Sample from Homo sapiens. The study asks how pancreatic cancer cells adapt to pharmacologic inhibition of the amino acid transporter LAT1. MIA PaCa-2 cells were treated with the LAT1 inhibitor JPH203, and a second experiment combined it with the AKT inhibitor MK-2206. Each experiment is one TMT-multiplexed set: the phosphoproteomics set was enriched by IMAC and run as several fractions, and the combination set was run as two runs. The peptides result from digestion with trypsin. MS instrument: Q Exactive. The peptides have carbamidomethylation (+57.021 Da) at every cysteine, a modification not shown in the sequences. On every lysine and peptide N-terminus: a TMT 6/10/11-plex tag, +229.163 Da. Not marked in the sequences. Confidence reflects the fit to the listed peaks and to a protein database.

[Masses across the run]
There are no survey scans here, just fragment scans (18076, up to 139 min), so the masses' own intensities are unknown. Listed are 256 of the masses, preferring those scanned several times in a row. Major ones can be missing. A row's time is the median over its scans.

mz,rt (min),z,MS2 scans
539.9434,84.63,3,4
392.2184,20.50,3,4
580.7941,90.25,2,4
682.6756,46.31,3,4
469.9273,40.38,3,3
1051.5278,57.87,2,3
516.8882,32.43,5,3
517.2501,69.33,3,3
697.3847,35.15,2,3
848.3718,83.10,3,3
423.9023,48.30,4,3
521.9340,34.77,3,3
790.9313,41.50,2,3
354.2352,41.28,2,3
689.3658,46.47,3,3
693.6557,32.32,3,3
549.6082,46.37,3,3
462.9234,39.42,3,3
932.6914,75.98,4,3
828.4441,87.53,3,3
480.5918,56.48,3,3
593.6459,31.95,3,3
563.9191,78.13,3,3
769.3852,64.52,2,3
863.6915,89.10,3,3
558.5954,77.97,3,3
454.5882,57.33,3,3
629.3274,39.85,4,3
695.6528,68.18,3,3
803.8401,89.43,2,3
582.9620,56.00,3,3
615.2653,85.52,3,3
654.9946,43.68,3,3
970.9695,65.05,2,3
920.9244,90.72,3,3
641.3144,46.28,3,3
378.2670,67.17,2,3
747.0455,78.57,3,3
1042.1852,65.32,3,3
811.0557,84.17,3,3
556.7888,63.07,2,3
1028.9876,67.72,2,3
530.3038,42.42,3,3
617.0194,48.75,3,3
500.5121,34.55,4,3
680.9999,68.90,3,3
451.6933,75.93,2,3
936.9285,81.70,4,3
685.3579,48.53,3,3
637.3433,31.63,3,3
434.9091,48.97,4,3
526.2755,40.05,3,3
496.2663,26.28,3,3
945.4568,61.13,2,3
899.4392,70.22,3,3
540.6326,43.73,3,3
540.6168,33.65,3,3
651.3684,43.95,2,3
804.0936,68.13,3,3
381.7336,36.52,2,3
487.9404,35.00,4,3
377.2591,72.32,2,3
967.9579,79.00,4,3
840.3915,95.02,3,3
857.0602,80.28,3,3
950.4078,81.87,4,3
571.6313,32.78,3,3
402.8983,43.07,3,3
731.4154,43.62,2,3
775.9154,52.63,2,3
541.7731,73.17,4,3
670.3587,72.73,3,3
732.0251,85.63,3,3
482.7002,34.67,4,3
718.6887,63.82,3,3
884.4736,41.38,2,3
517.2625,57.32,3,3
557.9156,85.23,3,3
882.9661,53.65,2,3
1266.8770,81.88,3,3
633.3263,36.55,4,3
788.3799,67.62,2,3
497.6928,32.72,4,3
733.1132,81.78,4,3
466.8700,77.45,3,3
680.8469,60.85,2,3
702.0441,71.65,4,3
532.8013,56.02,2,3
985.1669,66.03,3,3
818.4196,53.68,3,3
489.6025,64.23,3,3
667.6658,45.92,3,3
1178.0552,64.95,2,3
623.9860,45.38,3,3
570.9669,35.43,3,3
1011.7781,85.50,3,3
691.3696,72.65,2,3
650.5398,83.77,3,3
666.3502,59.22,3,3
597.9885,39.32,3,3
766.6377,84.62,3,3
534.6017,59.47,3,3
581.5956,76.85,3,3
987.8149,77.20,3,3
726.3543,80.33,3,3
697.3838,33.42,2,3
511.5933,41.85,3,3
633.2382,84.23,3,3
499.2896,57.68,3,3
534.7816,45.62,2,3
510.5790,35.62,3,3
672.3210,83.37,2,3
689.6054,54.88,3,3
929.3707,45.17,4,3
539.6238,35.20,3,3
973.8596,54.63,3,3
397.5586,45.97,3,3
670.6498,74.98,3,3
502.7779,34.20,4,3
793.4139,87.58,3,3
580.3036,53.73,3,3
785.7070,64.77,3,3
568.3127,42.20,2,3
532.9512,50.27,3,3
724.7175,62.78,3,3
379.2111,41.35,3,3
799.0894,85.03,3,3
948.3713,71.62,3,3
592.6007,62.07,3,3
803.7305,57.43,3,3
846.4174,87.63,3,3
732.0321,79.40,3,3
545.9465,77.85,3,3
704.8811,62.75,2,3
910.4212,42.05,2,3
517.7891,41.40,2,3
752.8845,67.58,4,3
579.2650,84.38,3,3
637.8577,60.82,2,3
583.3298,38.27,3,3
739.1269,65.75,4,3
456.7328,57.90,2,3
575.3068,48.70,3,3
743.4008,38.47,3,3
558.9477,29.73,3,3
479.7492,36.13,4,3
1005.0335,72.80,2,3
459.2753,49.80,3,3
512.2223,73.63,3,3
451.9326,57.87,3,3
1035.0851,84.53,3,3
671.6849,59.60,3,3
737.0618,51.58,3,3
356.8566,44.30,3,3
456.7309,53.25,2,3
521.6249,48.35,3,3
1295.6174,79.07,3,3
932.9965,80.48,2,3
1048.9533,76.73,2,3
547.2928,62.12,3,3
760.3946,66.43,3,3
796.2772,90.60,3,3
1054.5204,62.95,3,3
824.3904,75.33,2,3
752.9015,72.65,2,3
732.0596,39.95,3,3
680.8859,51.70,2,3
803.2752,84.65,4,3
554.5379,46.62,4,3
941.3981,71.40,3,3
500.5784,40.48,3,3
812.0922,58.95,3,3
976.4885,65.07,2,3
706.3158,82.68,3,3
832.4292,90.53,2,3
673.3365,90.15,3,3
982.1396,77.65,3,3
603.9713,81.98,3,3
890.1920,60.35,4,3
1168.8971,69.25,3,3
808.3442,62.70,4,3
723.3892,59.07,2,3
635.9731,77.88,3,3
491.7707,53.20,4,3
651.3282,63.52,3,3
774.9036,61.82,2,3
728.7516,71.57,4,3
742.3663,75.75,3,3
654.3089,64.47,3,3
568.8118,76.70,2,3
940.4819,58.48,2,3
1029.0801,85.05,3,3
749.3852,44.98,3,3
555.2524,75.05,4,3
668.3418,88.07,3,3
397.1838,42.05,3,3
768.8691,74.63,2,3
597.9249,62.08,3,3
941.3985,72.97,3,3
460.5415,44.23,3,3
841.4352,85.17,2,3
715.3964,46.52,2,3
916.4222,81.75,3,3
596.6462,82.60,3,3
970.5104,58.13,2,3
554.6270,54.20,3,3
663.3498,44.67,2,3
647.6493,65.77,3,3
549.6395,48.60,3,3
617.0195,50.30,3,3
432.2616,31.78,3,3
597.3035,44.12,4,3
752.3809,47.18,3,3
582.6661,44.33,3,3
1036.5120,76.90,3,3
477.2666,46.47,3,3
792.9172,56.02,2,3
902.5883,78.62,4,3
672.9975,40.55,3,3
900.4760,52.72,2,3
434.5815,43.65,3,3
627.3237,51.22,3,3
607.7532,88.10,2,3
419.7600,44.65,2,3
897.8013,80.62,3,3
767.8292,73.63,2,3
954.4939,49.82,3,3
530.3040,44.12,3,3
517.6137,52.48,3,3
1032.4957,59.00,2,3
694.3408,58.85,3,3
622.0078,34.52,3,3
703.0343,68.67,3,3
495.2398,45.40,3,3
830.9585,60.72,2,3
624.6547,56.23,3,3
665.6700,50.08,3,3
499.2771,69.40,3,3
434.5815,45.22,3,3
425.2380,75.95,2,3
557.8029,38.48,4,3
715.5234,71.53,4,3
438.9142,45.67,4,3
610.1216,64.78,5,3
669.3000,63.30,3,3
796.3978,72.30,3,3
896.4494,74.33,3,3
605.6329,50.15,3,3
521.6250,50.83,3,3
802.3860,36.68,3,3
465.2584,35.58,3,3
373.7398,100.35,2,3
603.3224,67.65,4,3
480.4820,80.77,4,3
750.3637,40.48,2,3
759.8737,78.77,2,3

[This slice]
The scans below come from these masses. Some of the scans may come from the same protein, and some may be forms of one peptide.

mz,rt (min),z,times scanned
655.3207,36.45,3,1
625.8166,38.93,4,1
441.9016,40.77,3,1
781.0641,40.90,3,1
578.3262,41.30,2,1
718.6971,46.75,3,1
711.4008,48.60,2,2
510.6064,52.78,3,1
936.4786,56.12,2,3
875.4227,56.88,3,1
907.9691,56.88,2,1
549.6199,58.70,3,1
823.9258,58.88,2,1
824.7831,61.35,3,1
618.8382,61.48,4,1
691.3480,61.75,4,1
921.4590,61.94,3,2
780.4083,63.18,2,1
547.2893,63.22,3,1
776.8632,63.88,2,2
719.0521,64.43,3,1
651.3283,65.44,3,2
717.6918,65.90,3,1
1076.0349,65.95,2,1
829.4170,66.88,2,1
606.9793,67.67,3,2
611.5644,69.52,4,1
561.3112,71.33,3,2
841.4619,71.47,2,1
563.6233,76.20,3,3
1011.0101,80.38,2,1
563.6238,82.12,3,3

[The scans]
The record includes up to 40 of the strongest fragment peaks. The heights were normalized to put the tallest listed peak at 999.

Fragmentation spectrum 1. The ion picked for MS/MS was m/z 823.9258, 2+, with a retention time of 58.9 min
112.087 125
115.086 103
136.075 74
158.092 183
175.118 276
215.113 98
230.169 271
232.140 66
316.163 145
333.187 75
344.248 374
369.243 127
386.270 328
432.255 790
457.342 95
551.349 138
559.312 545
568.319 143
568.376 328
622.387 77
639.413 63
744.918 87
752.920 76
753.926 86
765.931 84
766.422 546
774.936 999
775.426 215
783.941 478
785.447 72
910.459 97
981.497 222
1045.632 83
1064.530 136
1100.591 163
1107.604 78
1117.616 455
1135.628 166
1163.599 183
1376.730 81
Peptide call: RVT(+79.97)AYTVDVTGR [99%]
What each peak is:
| m/z | ion |
|---|---|
| 175.118 | y1 |
| 232.140 | y2 |
| 333.187 | y3 |
| 432.255 | y4 |
| 910.459 | y8 |
| 981.497 | y9 |
| 386.270 | b1 |
| 158.092 | y1-17 |
| 215.113 | y2-17 |
| 316.163 | y3-17 |
| 1064.530 | y10-98 |
| 1163.599 | y11-98 |
| 568.376 | b3-98 |
| 639.413 | b4-98 |
| 1117.616 | b8-98 |
| 559.312 | b8-98^2 |
| 457.342 | a2 |
| 774.936 | parent-98^2 |
| 112.087 | immonium R-17 |
| 136.075 | immonium Y |
| 230.169 | cleaved tag |

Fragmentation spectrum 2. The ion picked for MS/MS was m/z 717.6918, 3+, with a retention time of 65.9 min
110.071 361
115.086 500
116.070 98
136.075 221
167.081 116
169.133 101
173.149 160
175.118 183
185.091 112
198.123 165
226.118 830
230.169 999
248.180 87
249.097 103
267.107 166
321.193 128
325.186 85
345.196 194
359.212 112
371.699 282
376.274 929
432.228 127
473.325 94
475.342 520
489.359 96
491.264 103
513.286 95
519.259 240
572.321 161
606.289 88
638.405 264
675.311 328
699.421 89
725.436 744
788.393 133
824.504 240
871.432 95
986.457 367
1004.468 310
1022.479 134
Peptide call: DSSSS(+79.97)LTDPQVSYVK [85%]; alternatively DSSSSLT(+79.97)DPQVSYVK [10%]; alternatively DSSS(+79.97)SLTDPQVSYVK [5%]
Localization is not certain.
What each peak is for the leading candidate:
| m/z | ion |
|---|---|
| 376.274 | y1 |
| 475.342 | y2 |
| 638.405 | y3 |
| 725.436 | y4 |
| 824.504 | y5 |
| 345.196 | b1 |
| 432.228 | b2 |
| 519.259 | b3 |
| 606.289 | b4 |
| 675.311 | b5-98 |
| 788.393 | b6-98 |
| 1004.468 | b8-98 |
| 491.264 | a3 |
| 198.123 | internal PQ-28 |
| 226.118 | internal PQ |
| 325.186 | internal PQV |
| 136.075 | immonium Y |
| 230.169 | cleaved tag |

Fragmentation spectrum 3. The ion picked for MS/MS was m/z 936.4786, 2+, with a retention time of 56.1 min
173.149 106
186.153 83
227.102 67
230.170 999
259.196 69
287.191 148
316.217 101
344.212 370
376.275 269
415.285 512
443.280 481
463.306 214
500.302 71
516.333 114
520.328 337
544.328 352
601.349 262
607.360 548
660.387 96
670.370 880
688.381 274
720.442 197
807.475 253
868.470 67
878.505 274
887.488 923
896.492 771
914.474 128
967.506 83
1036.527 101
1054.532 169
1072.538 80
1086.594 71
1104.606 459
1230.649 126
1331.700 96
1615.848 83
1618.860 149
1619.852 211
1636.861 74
Peptide call: GGVTGS(+79.97)PEASISGSK [99%]
What each peak is:
| m/z | ion |
|---|---|
| 376.275 | y1 |
| 463.306 | y2 |
| 520.328 | y3 |
| 607.360 | y4 |
| 720.442 | y5 |
| 807.475 | y6 |
| 878.505 | y7 |
| 1104.606 | y9 |
| 287.191 | b1 |
| 344.212 | b2 |
| 443.280 | b3 |
| 544.328 | b4 |
| 601.349 | b5 |
| 1086.594 | y9-18 |
| 1230.649 | y11-98 |
| 1331.700 | y12-98 |
| 670.370 | b6-98 |
| 967.506 | b9-98 |
| 1054.532 | b10-98 |
| 259.196 | a1 |
| 316.217 | a2 |
| 415.285 | a3 |
| 516.333 | a4 |
| 887.488 | parent-98^2 |
| 227.102 | internal PE |
| 230.170 | cleaved tag |

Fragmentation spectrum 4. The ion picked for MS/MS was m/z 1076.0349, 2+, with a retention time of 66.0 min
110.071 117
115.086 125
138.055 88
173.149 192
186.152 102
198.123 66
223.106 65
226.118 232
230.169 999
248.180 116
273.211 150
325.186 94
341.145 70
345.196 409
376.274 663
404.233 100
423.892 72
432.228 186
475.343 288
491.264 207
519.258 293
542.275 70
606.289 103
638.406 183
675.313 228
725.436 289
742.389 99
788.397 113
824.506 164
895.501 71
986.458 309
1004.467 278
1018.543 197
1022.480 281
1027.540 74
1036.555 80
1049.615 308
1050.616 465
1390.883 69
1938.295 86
The same neutral mass as scan 2, at another charge and at about the same time. The peaks in common include scan 2's b2, b3, b4, y1, y2, y3, y4 and y5.
Peptide call: DSSSS(+79.97)LTDPQVSYVK [80%]; alternatively DSSSSLT(+79.97)DPQVSYVK [15%]
Localization is not certain.
What each peak is for the leading candidate:
| m/z | ion |
|---|---|
| 376.274 | y1 |
| 475.343 | y2 |
| 638.406 | y3 |
| 725.436 | y4 |
| 824.506 | y5 |
| 1049.615 | y7 |
| 345.196 | b1 |
| 432.228 | b2 |
| 519.258 | b3 |
| 606.289 | b4 |
| 675.313 | b5-98 |
| 788.397 | b6-98 |
| 1004.467 | b8-98 |
| 404.233 | a2 |
| 491.264 | a3 |
| 198.123 | internal PQ-28 |
| 226.118 | internal PQ |
| 325.186 | internal PQV |
| 341.145 | internal DPQ |
| 230.169 | cleaved tag |

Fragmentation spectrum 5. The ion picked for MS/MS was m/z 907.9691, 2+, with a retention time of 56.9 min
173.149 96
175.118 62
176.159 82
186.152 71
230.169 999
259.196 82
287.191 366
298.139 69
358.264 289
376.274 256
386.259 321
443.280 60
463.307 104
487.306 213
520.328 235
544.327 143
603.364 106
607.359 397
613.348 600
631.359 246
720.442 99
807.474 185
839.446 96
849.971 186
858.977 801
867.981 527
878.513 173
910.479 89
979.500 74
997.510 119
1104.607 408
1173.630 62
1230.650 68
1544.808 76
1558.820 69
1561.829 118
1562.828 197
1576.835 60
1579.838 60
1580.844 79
Against scan 3, this peptide measures about 57.02 Da lighter. Shared peaks include that scan's y1, y2, y3, y4, y5, y6, y7 and y9. Shifted by that mass: that scan's b3 to 386.259 (b2 here), b4 to 487.306 (b3 here), b5 to 544.327 (b4 here).
Peptide call: GVTGS(+79.97)PEASISGSK [99%]
What each peak is:
| m/z | ion |
|---|---|
| 376.274 | y1 |
| 463.307 | y2 |
| 520.328 | y3 |
| 607.359 | y4 |
| 720.442 | y5 |
| 807.474 | y6 |
| 878.513 | y7 |
| 1104.607 | y9 |
| 287.191 | b1 |
| 386.259 | b2 |
| 487.306 | b3 |
| 544.327 | b4 |
| 1173.630 | y10-98 |
| 1230.650 | y11-98 |
| 613.348 | b5-98 |
| 839.446 | b7-98 |
| 910.479 | b8-98 |
| 997.510 | b9-98 |
| 259.196 | a1 |
| 358.264 | a2 |
| 858.977 | parent-98^2 |
| 298.139 | internal PEA |
| 230.169 | cleaved tag |

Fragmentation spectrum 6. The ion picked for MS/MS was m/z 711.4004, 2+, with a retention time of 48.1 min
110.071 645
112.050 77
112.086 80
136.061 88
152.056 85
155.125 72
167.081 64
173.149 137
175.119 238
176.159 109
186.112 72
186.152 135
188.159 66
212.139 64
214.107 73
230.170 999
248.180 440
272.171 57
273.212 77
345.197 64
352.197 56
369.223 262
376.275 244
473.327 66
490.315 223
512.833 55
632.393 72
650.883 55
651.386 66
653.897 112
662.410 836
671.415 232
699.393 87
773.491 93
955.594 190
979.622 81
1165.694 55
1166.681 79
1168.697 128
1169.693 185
Peptide call: DAKIS(+79.97)PPR [80%]
What each peak is:
| m/z | ion |
|---|---|
| 175.119 | y1 |
| 272.171 | y2 |
| 369.223 | y3 |
| 345.197 | b1 |
| 773.491 | b3 |
| 352.197 | y3-17 |
| 979.622 | y7-98 |
| 490.315 | y7-98^2 |
| 955.594 | b5-98 |
| 662.410 | parent-98^2 |
| 112.086 | immonium R-17 |
| 230.170 | cleaved tag |

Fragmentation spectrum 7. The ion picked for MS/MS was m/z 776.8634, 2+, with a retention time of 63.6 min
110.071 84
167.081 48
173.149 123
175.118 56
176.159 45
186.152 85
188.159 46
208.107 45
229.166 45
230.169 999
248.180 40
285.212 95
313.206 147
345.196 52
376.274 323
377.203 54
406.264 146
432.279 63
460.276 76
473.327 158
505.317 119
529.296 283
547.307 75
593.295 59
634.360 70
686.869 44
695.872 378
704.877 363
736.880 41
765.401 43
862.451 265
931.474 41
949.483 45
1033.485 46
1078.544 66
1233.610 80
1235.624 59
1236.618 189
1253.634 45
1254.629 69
Peptide call: M(+15.99)FS(+79.97)PMEEK [99%]
What each peak is:
| m/z | ion |
|---|---|
| 376.274 | y1 |
| 505.317 | y2 |
| 634.360 | y3 |
| 765.401 | y4 |
| 862.451 | y5 |
| 377.203 | b1 |
| 931.474 | y6-98 |
| 1078.544 | y7-98 |
| 460.276 | b2-64 |
| 593.295 | b3-98 |
| 230.169 | cleaved tag |

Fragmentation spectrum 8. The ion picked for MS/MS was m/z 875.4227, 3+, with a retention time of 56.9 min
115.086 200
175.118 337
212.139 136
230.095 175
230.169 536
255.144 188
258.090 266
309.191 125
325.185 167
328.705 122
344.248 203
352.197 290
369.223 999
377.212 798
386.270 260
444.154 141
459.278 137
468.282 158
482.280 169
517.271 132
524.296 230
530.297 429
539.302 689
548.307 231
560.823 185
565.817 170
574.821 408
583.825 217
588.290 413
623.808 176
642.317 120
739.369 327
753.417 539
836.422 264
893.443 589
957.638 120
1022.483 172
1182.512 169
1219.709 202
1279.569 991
Peptide call: RPGGSS(+79.97)PLNAVPCEGPPGSEPPR [90%]; alternatively RPGGS(+79.97)SPLNAVPCEGPPGSEPPR [10%]
Localization is not certain.
What each peak is for the leading candidate:
| m/z | ion |
|---|---|
| 175.118 | y1 |
| 369.223 | y3 |
| 642.317 | y6 |
| 739.369 | y7 |
| 836.422 | y8 |
| 893.443 | y9 |
| 1022.483 | y10 |
| 1182.512 | y11 |
| 1279.569 | y12 |
| 386.270 | b1 |
| 588.290 | b9^2 |
| 623.808 | b10^2 |
| 255.144 | y2-17 |
| 352.197 | y3-17 |
| 753.417 | b6-98 |
| 377.212 | b6-98^2 |
| 482.280 | b8-98^2 |
| 539.302 | b9-98^2 |
| 574.821 | b10-98^2 |
| 230.095 | internal PC-28 |
| 258.090 | internal PC |
| 325.185 | internal PLN |
| 444.154 | internal PCEG |
| 230.169 | cleaved tag |

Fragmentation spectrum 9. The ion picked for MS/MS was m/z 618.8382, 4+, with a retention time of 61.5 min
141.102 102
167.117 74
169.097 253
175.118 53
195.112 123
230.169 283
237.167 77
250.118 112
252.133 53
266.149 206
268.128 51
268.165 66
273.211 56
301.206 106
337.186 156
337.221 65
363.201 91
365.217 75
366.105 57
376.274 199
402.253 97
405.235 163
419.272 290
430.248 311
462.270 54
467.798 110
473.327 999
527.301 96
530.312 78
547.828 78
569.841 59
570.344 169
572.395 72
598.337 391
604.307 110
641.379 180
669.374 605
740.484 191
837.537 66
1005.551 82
Peptide call: AEPAAPPAAPST(+79.97)PAPPPAVPK [70%]; alternatively AEPAAPPAAPS(+79.97)TPAPPPAVPK [25%]
Localization is not certain.
What each peak is for the leading candidate:
| m/z | ion |
|---|---|
| 376.274 | y1 |
| 473.327 | y2 |
| 237.167 | y2^2 |
| 572.395 | y3 |
| 740.484 | y5 |
| 837.537 | y6 |
| 419.272 | y6^2 |
| 467.798 | y7^2 |
| 301.206 | b1 |
| 430.248 | b2 |
| 527.301 | b3 |
| 598.337 | b4 |
| 669.374 | b5 |
| 1005.551 | b9 |
| 273.211 | a1 |
| 402.253 | a2 |
| 570.344 | a4 |
| 641.379 | a5 |
| 141.102 | internal PA-28 |
| 167.117 | internal PP-28 |
| 169.097 | internal PA |
| 195.112 | internal PP |
| 266.149 | internal APP |
| 268.165 | internal PAV |
| 337.186 | internal PAAP |
| 363.201 | internal PAPP |
| 365.217 | internal PPAV |
| 366.105 | internal PST(+79.97) |
| 462.270 | internal PPPAV |
| 230.169 | cleaved tag |

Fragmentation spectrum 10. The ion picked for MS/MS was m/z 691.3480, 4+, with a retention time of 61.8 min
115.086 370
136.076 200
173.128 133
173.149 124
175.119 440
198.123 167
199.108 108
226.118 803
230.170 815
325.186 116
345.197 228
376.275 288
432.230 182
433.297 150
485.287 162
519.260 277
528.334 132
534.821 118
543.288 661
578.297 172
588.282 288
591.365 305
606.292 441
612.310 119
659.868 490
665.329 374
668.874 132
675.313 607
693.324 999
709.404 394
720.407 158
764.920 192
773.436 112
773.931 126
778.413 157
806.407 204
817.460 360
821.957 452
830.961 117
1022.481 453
Compared with scan 2, this peptide measures about 611.31 Da heavier. The peaks in common include scan 2's b1, b2, b3 and b4.
Peptide call: DSSSSLTDPQVSYVKS(+79.97)PAAER [99%]
What each peak is:
| m/z | ion |
|---|---|
| 175.119 | y1 |
| 543.288 | y5 |
| 345.197 | b1 |
| 432.230 | b2 |
| 519.260 | b3 |
| 606.292 | b4 |
| 693.324 | b5 |
| 806.407 | b6 |
| 1022.481 | b8 |
| 612.310 | y6-98 |
| 485.287 | y7-98^2 |
| 534.821 | y8-98^2 |
| 659.868 | y10-98^2 |
| 709.404 | y11-98^2 |
| 773.436 | y12-98^2 |
| 821.957 | y13-98^2 |
| 588.282 | b4-18 |
| 675.313 | b5-18 |
| 578.297 | a4 |
| 665.329 | a5 |
| 778.413 | a6 |
| 198.123 | internal PQ-28 |
| 226.118 | internal PQ |
| 325.186 | internal PQV |
| 136.076 | immonium Y |
| 230.170 | cleaved tag |

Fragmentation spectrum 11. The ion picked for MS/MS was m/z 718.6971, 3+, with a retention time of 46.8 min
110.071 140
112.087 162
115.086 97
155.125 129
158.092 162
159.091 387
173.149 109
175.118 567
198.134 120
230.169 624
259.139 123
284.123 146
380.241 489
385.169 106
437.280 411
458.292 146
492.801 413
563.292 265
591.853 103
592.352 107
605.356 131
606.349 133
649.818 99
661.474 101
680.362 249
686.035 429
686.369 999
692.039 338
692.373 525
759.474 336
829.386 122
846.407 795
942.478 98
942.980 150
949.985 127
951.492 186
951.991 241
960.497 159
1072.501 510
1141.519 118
Peptide call: KGDRS(+79.97)PEPGQTWTR with an M+1 precursor [30%]
What each peak is:
| m/z | ion |
|---|---|
| 175.118 | y1 |
| 563.292 | y4 |
| 759.474 | b3 |
| 380.241 | b3^2 |
| 458.292 | b4^2 |
| 158.092 | y1-17 |
| 259.139 | y2-17 |
| 492.801 | b5-98^2 |
| 284.123 | internal EPG |
| 112.087 | immonium R-17 |
| 159.091 | immonium W |
| 230.169 | cleaved tag |

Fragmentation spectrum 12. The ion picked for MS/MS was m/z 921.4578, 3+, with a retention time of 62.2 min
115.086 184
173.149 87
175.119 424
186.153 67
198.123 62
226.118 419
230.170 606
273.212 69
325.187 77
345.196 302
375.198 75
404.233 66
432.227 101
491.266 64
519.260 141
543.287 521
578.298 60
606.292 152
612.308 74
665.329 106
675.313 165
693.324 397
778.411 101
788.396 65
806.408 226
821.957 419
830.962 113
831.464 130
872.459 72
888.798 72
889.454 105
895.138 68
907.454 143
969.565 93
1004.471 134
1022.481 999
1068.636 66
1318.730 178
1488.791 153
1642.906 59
Same neutral mass as scan 10, in a different charge state and at about the same time. Recurring here: scan 10's b2, b3, b4, b5, b6, b8, y1 and y5.
Peptide call: DSSSSLTDPQVSYVKS(+79.97)PAAER [99%]
What each peak is:
| m/z | ion |
|---|---|
| 175.119 | y1 |
| 375.198 | y3 |
| 543.287 | y5 |
| 345.196 | b1 |
| 432.227 | b2 |
| 519.260 | b3 |
| 606.292 | b4 |
| 693.324 | b5 |
| 806.408 | b6 |
| 907.454 | b7 |
| 1022.481 | b8 |
| 612.308 | y6-98 |
| 969.565 | y7-98 |
| 1068.636 | y8-98 |
| 1318.730 | y10-98 |
| 1642.906 | y13-98 |
| 821.957 | y13-98^2 |
| 675.313 | b5-18 |
| 788.396 | b6-18 |
| 1004.471 | b8-18 |
| 404.233 | a2 |
| 491.266 | a3 |
| 578.298 | a4 |
| 665.329 | a5 |
| 778.411 | a6 |
| 888.798 | parent-98^3 |
| 198.123 | internal PQ-28 |
| 226.118 | internal PQ |
| 325.187 | internal PQV |
| 230.170 | cleaved tag |

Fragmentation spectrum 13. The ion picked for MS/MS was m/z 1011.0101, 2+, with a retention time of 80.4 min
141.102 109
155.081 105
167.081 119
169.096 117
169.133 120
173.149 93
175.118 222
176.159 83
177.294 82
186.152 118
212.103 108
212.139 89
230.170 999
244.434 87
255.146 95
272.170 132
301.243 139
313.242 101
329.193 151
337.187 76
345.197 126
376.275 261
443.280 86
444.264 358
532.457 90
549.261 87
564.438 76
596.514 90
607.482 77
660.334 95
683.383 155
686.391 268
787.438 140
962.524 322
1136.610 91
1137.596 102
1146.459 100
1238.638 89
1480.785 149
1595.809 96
Peptide call: VDIETPNLEGTLT(+79.97)GPR [50%]; alternatively VDIETPNLEGT(+79.97)LTGPR [40%]
Localization is not certain.
What each peak is for the leading candidate:
| m/z | ion |
|---|---|
| 175.118 | y1 |
| 272.170 | y2 |
| 329.193 | y3 |
| 444.264 | b2 |
| 686.391 | b4 |
| 787.438 | b5 |
| 255.146 | y2-17 |
| 683.383 | y7-98 |
| 1136.610 | y11-98 |
| 301.243 | a1 |
| 230.170 | cleaved tag |

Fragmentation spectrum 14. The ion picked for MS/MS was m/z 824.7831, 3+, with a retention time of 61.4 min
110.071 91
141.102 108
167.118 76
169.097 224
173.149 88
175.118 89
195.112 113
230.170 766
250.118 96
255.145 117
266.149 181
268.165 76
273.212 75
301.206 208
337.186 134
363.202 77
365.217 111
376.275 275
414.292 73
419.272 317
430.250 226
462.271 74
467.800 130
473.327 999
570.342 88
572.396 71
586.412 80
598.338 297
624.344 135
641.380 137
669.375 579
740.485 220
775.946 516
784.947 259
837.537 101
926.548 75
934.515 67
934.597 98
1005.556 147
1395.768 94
Peptide call: AEPAAPPAAPST(+79.97)PAPPPAVPK [75%]; alternatively AEPAAPPAAPS(+79.97)TPAPPPAVPK [25%]
Localization is not certain.
What each peak is for the leading candidate:
| m/z | ion |
|---|---|
| 376.275 | y1 |
| 473.327 | y2 |
| 572.396 | y3 |
| 740.485 | y5 |
| 837.537 | y6 |
| 419.272 | y6^2 |
| 934.597 | y7 |
| 467.800 | y7^2 |
| 301.206 | b1 |
| 430.250 | b2 |
| 598.338 | b4 |
| 669.375 | b5 |
| 934.515 | b8 |
| 1005.556 | b9 |
| 273.212 | a1 |
| 570.342 | a4 |
| 641.380 | a5 |
| 141.102 | internal PA-28 |
| 167.118 | internal PP-28 |
| 169.097 | internal PA |
| 195.112 | internal PP |
| 266.149 | internal APP |
| 268.165 | internal PAV |
| 337.186 | internal PAAP |
| 363.202 | internal PAPP |
| 365.217 | internal PPAV |
| 462.271 | internal PPPAV |
| 230.170 | cleaved tag |

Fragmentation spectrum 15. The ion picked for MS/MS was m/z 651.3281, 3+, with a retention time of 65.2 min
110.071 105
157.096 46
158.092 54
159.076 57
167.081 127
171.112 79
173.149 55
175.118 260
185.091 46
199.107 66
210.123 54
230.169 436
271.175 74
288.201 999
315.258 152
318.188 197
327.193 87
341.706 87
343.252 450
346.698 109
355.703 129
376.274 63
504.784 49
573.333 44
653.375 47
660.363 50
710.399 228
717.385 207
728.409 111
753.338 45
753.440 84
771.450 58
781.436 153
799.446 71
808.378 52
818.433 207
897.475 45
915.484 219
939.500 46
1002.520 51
Peptide call: LPS(+79.97)GSGAASPTGSAVDIR [60%]; alternatively LPSGS(+79.97)GAASPTGSAVDIR [40%]
Localization is not certain.
What each peak is for the leading candidate:
| m/z | ion |
|---|---|
| 175.118 | y1 |
| 288.201 | y2 |
| 573.333 | y5 |
| 660.363 | y6 |
| 717.385 | y7 |
| 818.433 | y8 |
| 915.484 | y9 |
| 1002.520 | y10 |
| 343.252 | b1 |
| 808.378 | b6 |
| 158.092 | y1-17 |
| 271.175 | y2-17 |
| 897.475 | y9-18 |
| 653.375 | b5-98 |
| 710.399 | b6-98 |
| 781.436 | b7-98 |
| 939.500 | b9-98 |
| 315.258 | a1 |
| 157.096 | internal SP-28 |
| 159.076 | internal AS |
| 167.081 | internal SP-18 |
| 171.112 | internal AV |
| 185.091 | internal SP |
| 199.107 | internal PT |
| 230.169 | cleaved tag |

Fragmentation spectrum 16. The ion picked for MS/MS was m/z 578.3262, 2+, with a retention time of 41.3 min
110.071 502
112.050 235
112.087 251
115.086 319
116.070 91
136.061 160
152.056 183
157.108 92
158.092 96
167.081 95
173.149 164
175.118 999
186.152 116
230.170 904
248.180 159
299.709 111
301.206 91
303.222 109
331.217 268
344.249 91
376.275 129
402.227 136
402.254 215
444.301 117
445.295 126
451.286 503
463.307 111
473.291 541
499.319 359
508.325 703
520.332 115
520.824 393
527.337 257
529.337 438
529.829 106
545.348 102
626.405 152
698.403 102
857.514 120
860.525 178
Peptide call: TITVT(+79.97)RR [90%]
What each peak is:
| m/z | ion |
|---|---|
| 175.118 | y1 |
| 331.217 | b1 |
| 444.301 | b2 |
| 545.348 | b3 |
| 157.108 | y1-18 |
| 158.092 | y1-17 |
| 527.337 | b3-18 |
| 626.405 | b4-18 |
| 303.222 | a1 |
| 529.337 | parent-98^2 |
| 112.087 | immonium R-17 |
| 230.170 | cleaved tag |

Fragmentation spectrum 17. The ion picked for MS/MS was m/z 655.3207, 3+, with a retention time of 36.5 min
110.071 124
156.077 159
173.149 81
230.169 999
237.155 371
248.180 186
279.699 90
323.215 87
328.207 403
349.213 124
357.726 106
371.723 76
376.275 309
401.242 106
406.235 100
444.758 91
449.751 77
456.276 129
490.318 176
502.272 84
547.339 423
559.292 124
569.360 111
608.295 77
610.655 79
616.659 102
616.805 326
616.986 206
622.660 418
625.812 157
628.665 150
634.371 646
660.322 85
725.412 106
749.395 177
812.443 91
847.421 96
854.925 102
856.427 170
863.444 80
Peptide call: SRLS(+79.97)SSSSNDSGNK [90%]; alternatively SRLSS(+79.97)SSSNDSGNK [5%]
Localization is not certain.
What each peak is for the leading candidate:
| m/z | ion |
|---|---|
| 376.275 | y1 |
| 490.318 | y2 |
| 547.339 | y3 |
| 634.371 | y4 |
| 749.395 | y5 |
| 863.444 | y6 |
| 237.155 | b2^2 |
| 456.276 | b2-17 |
| 569.360 | b3-17 |
| 328.207 | b4-98^2 |
| 371.723 | b5-98^2 |
| 502.272 | b8-98^2 |
| 559.292 | b9-98^2 |
| 616.805 | b10-98^2 |
| 660.322 | b11-98^2 |
| 622.660 | parent-98^3 |
| 230.169 | cleaved tag |

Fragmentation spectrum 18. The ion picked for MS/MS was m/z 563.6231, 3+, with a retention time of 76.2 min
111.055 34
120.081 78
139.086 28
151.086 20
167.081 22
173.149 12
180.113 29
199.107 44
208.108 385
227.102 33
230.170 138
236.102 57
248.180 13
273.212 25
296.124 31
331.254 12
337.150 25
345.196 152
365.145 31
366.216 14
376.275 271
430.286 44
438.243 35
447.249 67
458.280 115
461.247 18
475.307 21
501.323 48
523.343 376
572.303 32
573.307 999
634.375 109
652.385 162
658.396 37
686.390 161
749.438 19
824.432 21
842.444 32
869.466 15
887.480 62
Peptide call: DIDISS(+79.97)PEFK [80%]; alternatively DIDIS(+79.97)SPEFK [20%]
Localization is not certain.
What each peak is for the leading candidate:
| m/z | ion |
|---|---|
| 376.275 | y1 |
| 523.343 | y2 |
| 652.385 | y3 |
| 749.438 | y4 |
| 345.196 | b1 |
| 458.280 | b2 |
| 573.307 | b3 |
| 686.390 | b4 |
| 634.375 | y3-18 |
| 366.216 | y4-18^2 |
| 842.444 | b6-98 |
| 430.286 | a2 |
| 658.396 | a4 |
| 199.107 | internal PE-28 |
| 227.102 | internal PE |
| 120.081 | immonium F |
| 230.170 | cleaved tag |

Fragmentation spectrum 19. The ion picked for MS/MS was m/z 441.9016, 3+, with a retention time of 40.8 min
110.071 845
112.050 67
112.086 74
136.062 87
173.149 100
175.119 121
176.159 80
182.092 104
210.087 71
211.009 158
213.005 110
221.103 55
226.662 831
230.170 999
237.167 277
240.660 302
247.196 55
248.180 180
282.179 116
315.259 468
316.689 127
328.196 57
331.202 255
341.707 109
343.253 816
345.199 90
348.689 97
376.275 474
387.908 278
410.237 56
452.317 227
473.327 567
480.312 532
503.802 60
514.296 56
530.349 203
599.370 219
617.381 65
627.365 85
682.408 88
Peptide call: IHM(+15.99)S(+79.97)GPK [99%]
What each peak is:
| m/z | ion |
|---|---|
| 376.275 | y1 |
| 473.327 | y2 |
| 237.167 | y2^2 |
| 530.349 | y3 |
| 343.253 | b1 |
| 480.312 | b2 |
| 240.660 | b2^2 |
| 599.370 | y4-98 |
| 348.689 | b4-98^2 |
| 315.259 | a1 |
| 452.317 | a2 |
| 110.071 | immonium H |
| 230.170 | cleaved tag |

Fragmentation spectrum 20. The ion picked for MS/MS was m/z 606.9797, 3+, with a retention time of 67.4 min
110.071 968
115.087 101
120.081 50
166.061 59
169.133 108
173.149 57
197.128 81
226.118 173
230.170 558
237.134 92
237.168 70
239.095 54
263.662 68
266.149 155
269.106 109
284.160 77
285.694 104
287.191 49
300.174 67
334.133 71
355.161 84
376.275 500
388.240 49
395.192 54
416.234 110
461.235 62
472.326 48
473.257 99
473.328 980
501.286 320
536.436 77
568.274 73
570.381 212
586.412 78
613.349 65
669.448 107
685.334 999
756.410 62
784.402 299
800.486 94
Peptide call: GEGPDVHMT(+79.97)LPK [99%]
What each peak is:
| m/z | ion |
|---|---|
| 376.275 | y1 |
| 473.328 | y2 |
| 237.168 | y2^2 |
| 586.412 | y3 |
| 287.191 | b1 |
| 416.234 | b2 |
| 473.257 | b3 |
| 685.334 | b5 |
| 784.402 | b6 |
| 461.235 | b7^2 |
| 669.448 | y4-98 |
| 800.486 | y5-98 |
| 568.274 | b9-98^2 |
| 388.240 | a2 |
| 756.410 | a6 |
| 237.134 | internal VH |
| 269.106 | internal HM |
| 110.071 | immonium H |
| 230.170 | cleaved tag |

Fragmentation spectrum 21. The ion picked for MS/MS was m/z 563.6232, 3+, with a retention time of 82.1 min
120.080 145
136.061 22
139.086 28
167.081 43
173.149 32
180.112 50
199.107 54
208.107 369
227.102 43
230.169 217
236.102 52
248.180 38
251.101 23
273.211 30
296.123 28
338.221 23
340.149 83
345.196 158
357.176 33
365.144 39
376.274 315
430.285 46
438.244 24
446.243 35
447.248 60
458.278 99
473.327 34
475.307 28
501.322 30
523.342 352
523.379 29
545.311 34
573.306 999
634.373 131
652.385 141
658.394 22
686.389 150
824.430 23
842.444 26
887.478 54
Peptide call: DIDISS(+79.97)PEFK [80%]; alternatively DIDIS(+79.97)SPEFK [20%]
Localization is not certain.
What each peak is for the leading candidate:
| m/z | ion |
|---|---|
| 376.274 | y1 |
| 523.342 | y2 |
| 652.385 | y3 |
| 345.196 | b1 |
| 458.278 | b2 |
| 573.306 | b3 |
| 686.389 | b4 |
| 634.373 | y3-18 |
| 842.444 | b6-98 |
| 430.285 | a2 |
| 545.311 | a3 |
| 658.394 | a4 |
| 199.107 | internal PE-28 |
| 227.102 | internal PE |
| 120.080 | immonium F |
| 230.169 | cleaved tag |

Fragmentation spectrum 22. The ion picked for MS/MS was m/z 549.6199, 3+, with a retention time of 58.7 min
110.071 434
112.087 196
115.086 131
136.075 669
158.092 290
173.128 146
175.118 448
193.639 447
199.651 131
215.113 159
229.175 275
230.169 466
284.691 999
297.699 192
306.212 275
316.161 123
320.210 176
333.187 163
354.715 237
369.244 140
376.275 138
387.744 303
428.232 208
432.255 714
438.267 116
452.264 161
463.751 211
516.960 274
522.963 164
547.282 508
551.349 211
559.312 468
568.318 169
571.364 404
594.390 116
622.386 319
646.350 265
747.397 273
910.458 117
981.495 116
Same neutral mass as scan 1, in a different charge state and at about the same time. The peaks in common include that scan's y1, y3, y4, y8 and y9.
Peptide call: RVT(+79.97)AYTVDVTGR [99%]
What each peak is:
| m/z | ion |
|---|---|
| 175.118 | y1 |
| 333.187 | y3 |
| 432.255 | y4 |
| 547.282 | y5 |
| 646.350 | y6 |
| 747.397 | y7 |
| 910.458 | y8 |
| 981.495 | y9 |
| 193.639 | b1^2 |
| 158.092 | y1-17 |
| 215.113 | y2-17 |
| 316.161 | y3-17 |
| 284.691 | b3-98^2 |
| 320.210 | b4-98^2 |
| 452.264 | b6-98^2 |
| 559.312 | b8-98^2 |
| 516.960 | parent-98^3 |
| 112.087 | immonium R-17 |
| 136.075 | immonium Y |
| 230.169 | cleaved tag |

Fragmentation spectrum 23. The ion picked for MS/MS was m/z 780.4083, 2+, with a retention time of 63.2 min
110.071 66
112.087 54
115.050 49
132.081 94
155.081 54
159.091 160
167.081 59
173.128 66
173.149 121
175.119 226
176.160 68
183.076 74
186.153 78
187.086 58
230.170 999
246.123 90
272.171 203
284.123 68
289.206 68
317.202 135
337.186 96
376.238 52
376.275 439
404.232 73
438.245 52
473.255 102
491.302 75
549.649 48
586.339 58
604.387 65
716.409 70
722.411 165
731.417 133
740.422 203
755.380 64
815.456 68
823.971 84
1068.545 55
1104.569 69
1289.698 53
Peptide call: SSS(+79.97)TGNLLDK [75%]; alternatively SSST(+79.97)GNLLDK [20%]
Localization is not certain.
What each peak is for the leading candidate:
| m/z | ion |
|---|---|
| 376.275 | y1 |
| 491.302 | y2 |
| 604.387 | y3 |
| 317.202 | b1 |
| 404.232 | b2 |
| 473.255 | b3-98 |
| 289.206 | a1 |
| 376.238 | a2 |
| 731.417 | parent-98^2 |
| 230.170 | cleaved tag |

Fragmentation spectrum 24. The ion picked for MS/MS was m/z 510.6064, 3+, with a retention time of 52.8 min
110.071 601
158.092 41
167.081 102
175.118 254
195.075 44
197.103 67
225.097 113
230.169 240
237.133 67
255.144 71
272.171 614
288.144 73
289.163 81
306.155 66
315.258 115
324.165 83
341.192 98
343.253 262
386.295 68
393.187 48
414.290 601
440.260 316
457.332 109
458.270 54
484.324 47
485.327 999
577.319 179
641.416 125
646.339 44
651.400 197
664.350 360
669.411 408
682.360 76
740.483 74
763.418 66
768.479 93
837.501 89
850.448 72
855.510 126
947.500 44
Peptide call: LAAPSVSHVS(+79.97)PR [99%]
What each peak is:
| m/z | ion |
|---|---|
| 175.118 | y1 |
| 272.171 | y2 |
| 343.253 | b1 |
| 414.290 | b2 |
| 485.327 | b3 |
| 669.411 | b5 |
| 768.479 | b6 |
| 855.510 | b7 |
| 158.092 | y1-17 |
| 255.144 | y2-17 |
| 341.192 | y3-98 |
| 440.260 | y4-98 |
| 577.319 | y5-98 |
| 289.163 | y5-98^2 |
| 664.350 | y6-98 |
| 763.418 | y7-98 |
| 850.448 | y8-98 |
| 947.500 | y9-98 |
| 651.400 | b5-18 |
| 837.501 | b7-18 |
| 315.258 | a1 |
| 386.295 | a2 |
| 457.332 | a3 |
| 641.416 | a5 |
| 740.483 | a6 |
| 197.103 | internal SH-28 |
| 225.097 | internal SH |
| 237.133 | internal HV |
| 306.155 | internal VSH-18 |
| 324.165 | internal VSH |
| 110.071 | immonium H |
| 230.169 | cleaved tag |

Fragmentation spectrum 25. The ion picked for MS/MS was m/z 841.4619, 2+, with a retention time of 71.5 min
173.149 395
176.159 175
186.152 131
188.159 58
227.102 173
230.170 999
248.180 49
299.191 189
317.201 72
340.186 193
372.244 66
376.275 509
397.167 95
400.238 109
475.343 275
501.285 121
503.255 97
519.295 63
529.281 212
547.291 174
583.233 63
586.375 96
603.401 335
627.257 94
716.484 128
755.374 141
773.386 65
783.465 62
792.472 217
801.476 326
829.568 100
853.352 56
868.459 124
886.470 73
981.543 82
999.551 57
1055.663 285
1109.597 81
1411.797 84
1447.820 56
Peptide call: S(+79.97)TEPELIQVK [80%]; alternatively ST(+79.97)EPELIQVK [20%]
Localization is not certain.
What each peak is for the leading candidate:
| m/z | ion |
|---|---|
| 376.275 | y1 |
| 475.343 | y2 |
| 603.401 | y3 |
| 716.484 | y4 |
| 829.568 | y5 |
| 1055.663 | y7 |
| 397.167 | b1 |
| 627.257 | b3 |
| 853.352 | b5 |
| 586.375 | y3-17 |
| 400.238 | b2-98 |
| 529.281 | b3-98 |
| 755.374 | b5-98 |
| 868.459 | b6-98 |
| 981.543 | b7-98 |
| 1109.597 | b8-98 |
| 792.472 | parent-98^2 |
| 227.102 | internal EP |
| 340.186 | internal PEL |
| 230.170 | cleaved tag |

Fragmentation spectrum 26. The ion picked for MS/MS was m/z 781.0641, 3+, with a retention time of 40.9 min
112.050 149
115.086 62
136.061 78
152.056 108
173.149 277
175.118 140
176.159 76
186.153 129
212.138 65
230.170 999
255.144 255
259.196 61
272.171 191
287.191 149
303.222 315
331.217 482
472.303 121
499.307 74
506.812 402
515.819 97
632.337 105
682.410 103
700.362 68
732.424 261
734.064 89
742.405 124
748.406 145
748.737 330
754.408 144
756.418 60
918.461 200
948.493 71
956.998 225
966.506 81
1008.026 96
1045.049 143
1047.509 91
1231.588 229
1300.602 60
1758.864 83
Peptide call: TPASKS(+79.97)PSEGQTATTSPR [98%]
What each peak is:
| m/z | ion |
|---|---|
| 175.118 | y1 |
| 272.171 | y2 |
| 632.337 | y6 |
| 918.461 | y9 |
| 1047.509 | y10 |
| 1231.588 | y12 |
| 331.217 | b1 |
| 499.307 | b3 |
| 472.303 | b5^2 |
| 255.144 | y2-17 |
| 1300.602 | y13-98 |
| 956.998 | y17-98^2 |
| 506.812 | b6-98^2 |
| 303.222 | a1 |
| 748.406 | parent-98^3 |
| 230.170 | cleaved tag |
| 748.737 | parent-98^3 13C |

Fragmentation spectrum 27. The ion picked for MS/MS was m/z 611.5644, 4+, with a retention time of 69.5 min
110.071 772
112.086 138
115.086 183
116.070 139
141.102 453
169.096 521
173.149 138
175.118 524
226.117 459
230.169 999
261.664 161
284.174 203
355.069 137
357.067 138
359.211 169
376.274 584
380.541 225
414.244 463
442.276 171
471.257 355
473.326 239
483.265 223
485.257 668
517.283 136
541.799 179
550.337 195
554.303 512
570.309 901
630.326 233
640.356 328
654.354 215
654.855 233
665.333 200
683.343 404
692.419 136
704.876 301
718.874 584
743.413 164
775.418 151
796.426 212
Peptide call: REPYGHLGPAELLEAS(+79.97)PAAR [99%]
What each peak is:
| m/z | ion |
|---|---|
| 175.118 | y1 |
| 414.244 | y4 |
| 485.257 | b6^2 |
| 541.799 | b7^2 |
| 570.309 | b8^2 |
| 380.541 | b8^3 |
| 654.354 | b10^2 |
| 718.874 | b11^2 |
| 517.283 | b12^3 |
| 483.265 | y5-98 |
| 554.303 | y6-98 |
| 683.343 | y7-98 |
| 796.426 | y8-98 |
| 141.102 | internal PA-28 |
| 169.096 | internal PA |
| 226.117 | internal GPA |
| 110.071 | immonium H |
| 112.086 | immonium R-17 |
| 230.169 | cleaved tag |
| 654.855 | b10^2 13C |

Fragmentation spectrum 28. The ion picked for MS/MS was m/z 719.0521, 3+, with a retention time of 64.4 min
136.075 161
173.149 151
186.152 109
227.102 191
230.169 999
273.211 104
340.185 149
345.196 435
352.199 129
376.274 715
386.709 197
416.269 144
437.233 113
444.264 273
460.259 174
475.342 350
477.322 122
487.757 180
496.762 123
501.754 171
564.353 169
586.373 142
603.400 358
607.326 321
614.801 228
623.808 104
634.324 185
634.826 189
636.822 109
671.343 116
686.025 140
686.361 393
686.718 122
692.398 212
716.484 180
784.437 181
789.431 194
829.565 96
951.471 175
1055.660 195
Peptide call: TESRS(+79.97)TEPELIQVK [80%]; alternatively TESRST(+79.97)EPELIQVK [10%]
Localization is not certain.
What each peak is for the leading candidate:
| m/z | ion |
|---|---|
| 376.274 | y1 |
| 475.342 | y2 |
| 603.400 | y3 |
| 716.484 | y4 |
| 829.565 | y5 |
| 1055.660 | y7 |
| 460.259 | b2 |
| 352.199 | b4^2 |
| 586.373 | y3-17 |
| 686.361 | b4-17 |
| 386.709 | b5-98^2 |
| 437.233 | b6-98^2 |
| 501.754 | b7-98^2 |
| 614.801 | b9-98^2 |
| 671.343 | b10-98^2 |
| 227.102 | internal EP |
| 340.185 | internal PEL |
| 230.169 | cleaved tag |

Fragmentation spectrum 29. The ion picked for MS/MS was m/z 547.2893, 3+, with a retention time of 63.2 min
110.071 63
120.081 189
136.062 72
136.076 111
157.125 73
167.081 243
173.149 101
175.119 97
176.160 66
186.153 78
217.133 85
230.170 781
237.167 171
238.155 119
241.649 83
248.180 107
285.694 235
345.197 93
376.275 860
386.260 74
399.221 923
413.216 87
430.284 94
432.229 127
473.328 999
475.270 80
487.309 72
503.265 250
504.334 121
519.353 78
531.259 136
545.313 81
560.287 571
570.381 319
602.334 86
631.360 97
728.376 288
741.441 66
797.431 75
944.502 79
Peptide call: DSAGVS(+79.97)PFPPK [99%]
What each peak is:
| m/z | ion |
|---|---|
| 376.275 | y1 |
| 473.328 | y2 |
| 237.167 | y2^2 |
| 570.381 | y3 |
| 285.694 | y3^2 |
| 345.197 | b1 |
| 432.229 | b2 |
| 503.265 | b3 |
| 560.287 | b4 |
| 728.376 | b6-98 |
| 475.270 | a3 |
| 120.081 | immonium F |
| 230.170 | cleaved tag |

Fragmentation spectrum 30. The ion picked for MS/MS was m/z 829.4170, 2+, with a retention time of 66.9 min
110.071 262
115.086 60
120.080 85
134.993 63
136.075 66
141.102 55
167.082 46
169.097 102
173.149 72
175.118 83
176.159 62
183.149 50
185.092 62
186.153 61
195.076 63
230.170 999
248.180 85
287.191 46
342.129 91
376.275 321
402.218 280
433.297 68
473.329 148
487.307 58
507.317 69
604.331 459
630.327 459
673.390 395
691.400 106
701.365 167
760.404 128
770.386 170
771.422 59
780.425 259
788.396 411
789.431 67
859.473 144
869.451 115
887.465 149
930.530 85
Peptide call: GDLDASVPS(+79.97)MK [99%]
What each peak is:
| m/z | ion |
|---|---|
| 376.275 | y1 |
| 507.317 | y2 |
| 287.191 | b1 |
| 402.218 | b2 |
| 630.327 | b4 |
| 701.365 | b5 |
| 788.396 | b6 |
| 887.465 | b7 |
| 673.390 | y4-98 |
| 930.530 | y7-98 |
| 770.386 | b6-18 |
| 869.451 | b7-18 |
| 487.307 | a3 |
| 760.404 | a6 |
| 859.473 | a7 |
| 780.425 | parent-98^2 |
| 230.170 | cleaved tag |

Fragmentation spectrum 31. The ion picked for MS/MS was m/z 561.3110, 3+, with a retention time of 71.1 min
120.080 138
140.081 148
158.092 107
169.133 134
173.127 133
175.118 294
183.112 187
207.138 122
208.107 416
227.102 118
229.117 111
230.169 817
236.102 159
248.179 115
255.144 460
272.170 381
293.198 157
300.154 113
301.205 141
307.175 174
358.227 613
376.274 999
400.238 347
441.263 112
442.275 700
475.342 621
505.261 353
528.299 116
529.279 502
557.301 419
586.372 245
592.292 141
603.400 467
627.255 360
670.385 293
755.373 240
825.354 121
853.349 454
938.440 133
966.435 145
Peptide call: ST(+79.97)EPELIQVK [70%]; alternatively S(+79.97)TEPELIQVK [25%]
Localization is not certain.
What each peak is for the leading candidate:
| m/z | ion |
|---|---|
| 376.274 | y1 |
| 475.342 | y2 |
| 603.400 | y3 |
| 627.255 | b3 |
| 853.349 | b5 |
| 966.435 | b6 |
| 586.372 | y3-17 |
| 400.238 | b2-98 |
| 529.279 | b3-98 |
| 755.373 | b5-98 |
| 825.354 | a5 |
| 938.440 | a6 |
| 230.169 | cleaved tag |

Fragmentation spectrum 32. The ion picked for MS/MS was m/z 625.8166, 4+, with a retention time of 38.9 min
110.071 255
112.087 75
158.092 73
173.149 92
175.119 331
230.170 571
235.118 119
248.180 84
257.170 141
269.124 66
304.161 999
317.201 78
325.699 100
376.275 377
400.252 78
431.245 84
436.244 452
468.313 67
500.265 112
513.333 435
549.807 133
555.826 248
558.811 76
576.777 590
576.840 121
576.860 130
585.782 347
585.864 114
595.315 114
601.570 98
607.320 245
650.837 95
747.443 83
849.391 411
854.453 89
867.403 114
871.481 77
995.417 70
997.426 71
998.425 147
Peptide call: VRPSSDLNNSTGQS(+79.97)PHHK with an M+1 precursor [45%]; alternatively VRPSSDLNN(+0.98)S(+79.97)TGQSPHHK [30%]; alternatively VRPSSDLNNST(+79.97)GQSPHHK with an M+1 precursor [5%]; alternatively VRPSSDLNNS(+79.97)TGQSPHHK with an M+1 precursor [5%]
What each peak is for the leading candidate:
| m/z | ion |
|---|---|
| 376.275 | y1 |
| 513.333 | y2 |
| 257.170 | y2^2 |
| 325.699 | y3^2 |
| 747.443 | y4 |
| 871.481 | b6 |
| 436.244 | b6^2 |
| 549.807 | b8^2 |
| 595.315 | y9-98^2 |
| 468.313 | b2-17 |
| 854.453 | b6-17 |
| 110.071 | immonium H |
| 112.087 | immonium R-17 |
| 230.170 | cleaved tag |

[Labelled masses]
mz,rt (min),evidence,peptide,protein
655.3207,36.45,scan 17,SRLS(+79.97)SSSSNDSGNK (site uncertain),AHNAK
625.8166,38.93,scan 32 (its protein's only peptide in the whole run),VRPSSDLNNSTGQS(+79.97)PHHK with an M+1 precursor (modification uncertain),MARK3 (rests on one peptide)
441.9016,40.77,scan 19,IHM(+15.99)S(+79.97)GPK,AHNAK
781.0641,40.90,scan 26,TPASKS(+79.97)PSEGQTATTSPR,APC
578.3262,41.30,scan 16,TITVT(+79.97)RR,AHNAK
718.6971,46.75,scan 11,KGDRS(+79.97)PEPGQTWTR with an M+1 precursor (only a guess),"AHNAK, if the peptide is right"
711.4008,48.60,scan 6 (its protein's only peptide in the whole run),DAKIS(+79.97)PPR (uncertain),"KIF1B, if the peptide is right (rests on one peptide)"
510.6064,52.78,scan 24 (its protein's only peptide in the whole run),LAAPSVSHVS(+79.97)PR,ATRIP (rests on one peptide)
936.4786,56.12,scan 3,GGVTGS(+79.97)PEASISGSK,AHNAK
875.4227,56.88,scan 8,RPGGSS(+79.97)PLNAVPCEGPPGSEPPR (site uncertain),PRRC2A
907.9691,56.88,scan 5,GVTGS(+79.97)PEASISGSK,AHNAK
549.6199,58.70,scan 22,RVT(+79.97)AYTVDVTGR,AHNAK
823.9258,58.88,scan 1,RVT(+79.97)AYTVDVTGR,AHNAK
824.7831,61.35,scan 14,AEPAAPPAAPST(+79.97)PAPPPAVPK (site uncertain),PRRC2A
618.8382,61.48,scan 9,AEPAAPPAAPST(+79.97)PAPPPAVPK (site uncertain),PRRC2A
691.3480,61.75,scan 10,DSSSSLTDPQVSYVKS(+79.97)PAAER,FARP2
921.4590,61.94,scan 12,DSSSSLTDPQVSYVKS(+79.97)PAAER,FARP2
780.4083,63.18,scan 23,SSS(+79.97)TGNLLDK (site uncertain),BAIAP2
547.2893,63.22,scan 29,DSAGVS(+79.97)PFPPK,PRRC2A
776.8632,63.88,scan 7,M(+15.99)FS(+79.97)PMEEK,AFF4
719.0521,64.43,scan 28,TESRS(+79.97)TEPELIQVK (site uncertain),SLC1A5
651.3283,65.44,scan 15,LPS(+79.97)GSGAASPTGSAVDIR (site uncertain),AHNAK
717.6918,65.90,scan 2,DSSSS(+79.97)LTDPQVSYVK (site uncertain),FARP2
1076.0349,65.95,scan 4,DSSSS(+79.97)LTDPQVSYVK (site uncertain),FARP2
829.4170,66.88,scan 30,GDLDASVPS(+79.97)MK,AHNAK
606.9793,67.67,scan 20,GEGPDVHMT(+79.97)LPK,AHNAK
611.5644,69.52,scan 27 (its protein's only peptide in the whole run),REPYGHLGPAELLEAS(+79.97)PAAR,RIOX1 (rests on one peptide)
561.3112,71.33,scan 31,ST(+79.97)EPELIQVK (site uncertain),SLC1A5
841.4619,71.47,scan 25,S(+79.97)TEPELIQVK (site uncertain),SLC1A5
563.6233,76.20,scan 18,DIDISS(+79.97)PEFK (site uncertain),AHNAK
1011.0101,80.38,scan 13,VDIETPNLEGTLT(+79.97)GPR (site uncertain),AHNAK
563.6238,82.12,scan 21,DIDISS(+79.97)PEFK (site uncertain),AHNAK

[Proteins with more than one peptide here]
- Scans 1, 3, 5, 13, 15, 16, 17, 18, 19, 20, 21, 22 and 30: 11 peptides of Neuroblast differentiation-associated protein AHNAK (AHNAK, Q09666). These scans cover residues 150-167, 172-181, 208-225, 541-556, 643-654, 5028-5034, 5313-5323, 5726-5740 and 5860-5873 of its 5890 residues. Scan 11 may belong here too.
- Scans 2, 4, 10 and 12: 2 peptides of FERM, ARHGEF and pleckstrin domain-containing protein 2 (FARP2, O94887). These scans cover residues 424-444 of its 1054 residues.
- Scans 8, 9, 14 and 29: 3 peptides of Protein PRRC2A (PRRC2A, P48634). These scans cover residues 506-526, 1549-1559 and 1686-1708 of its 2157 residues.
- Scans 25, 28 and 31: 2 peptides of Neutral amino acid transporter B(0) (SLC1A5, Q15758). These scans cover residues 489-502 of its 541 residues.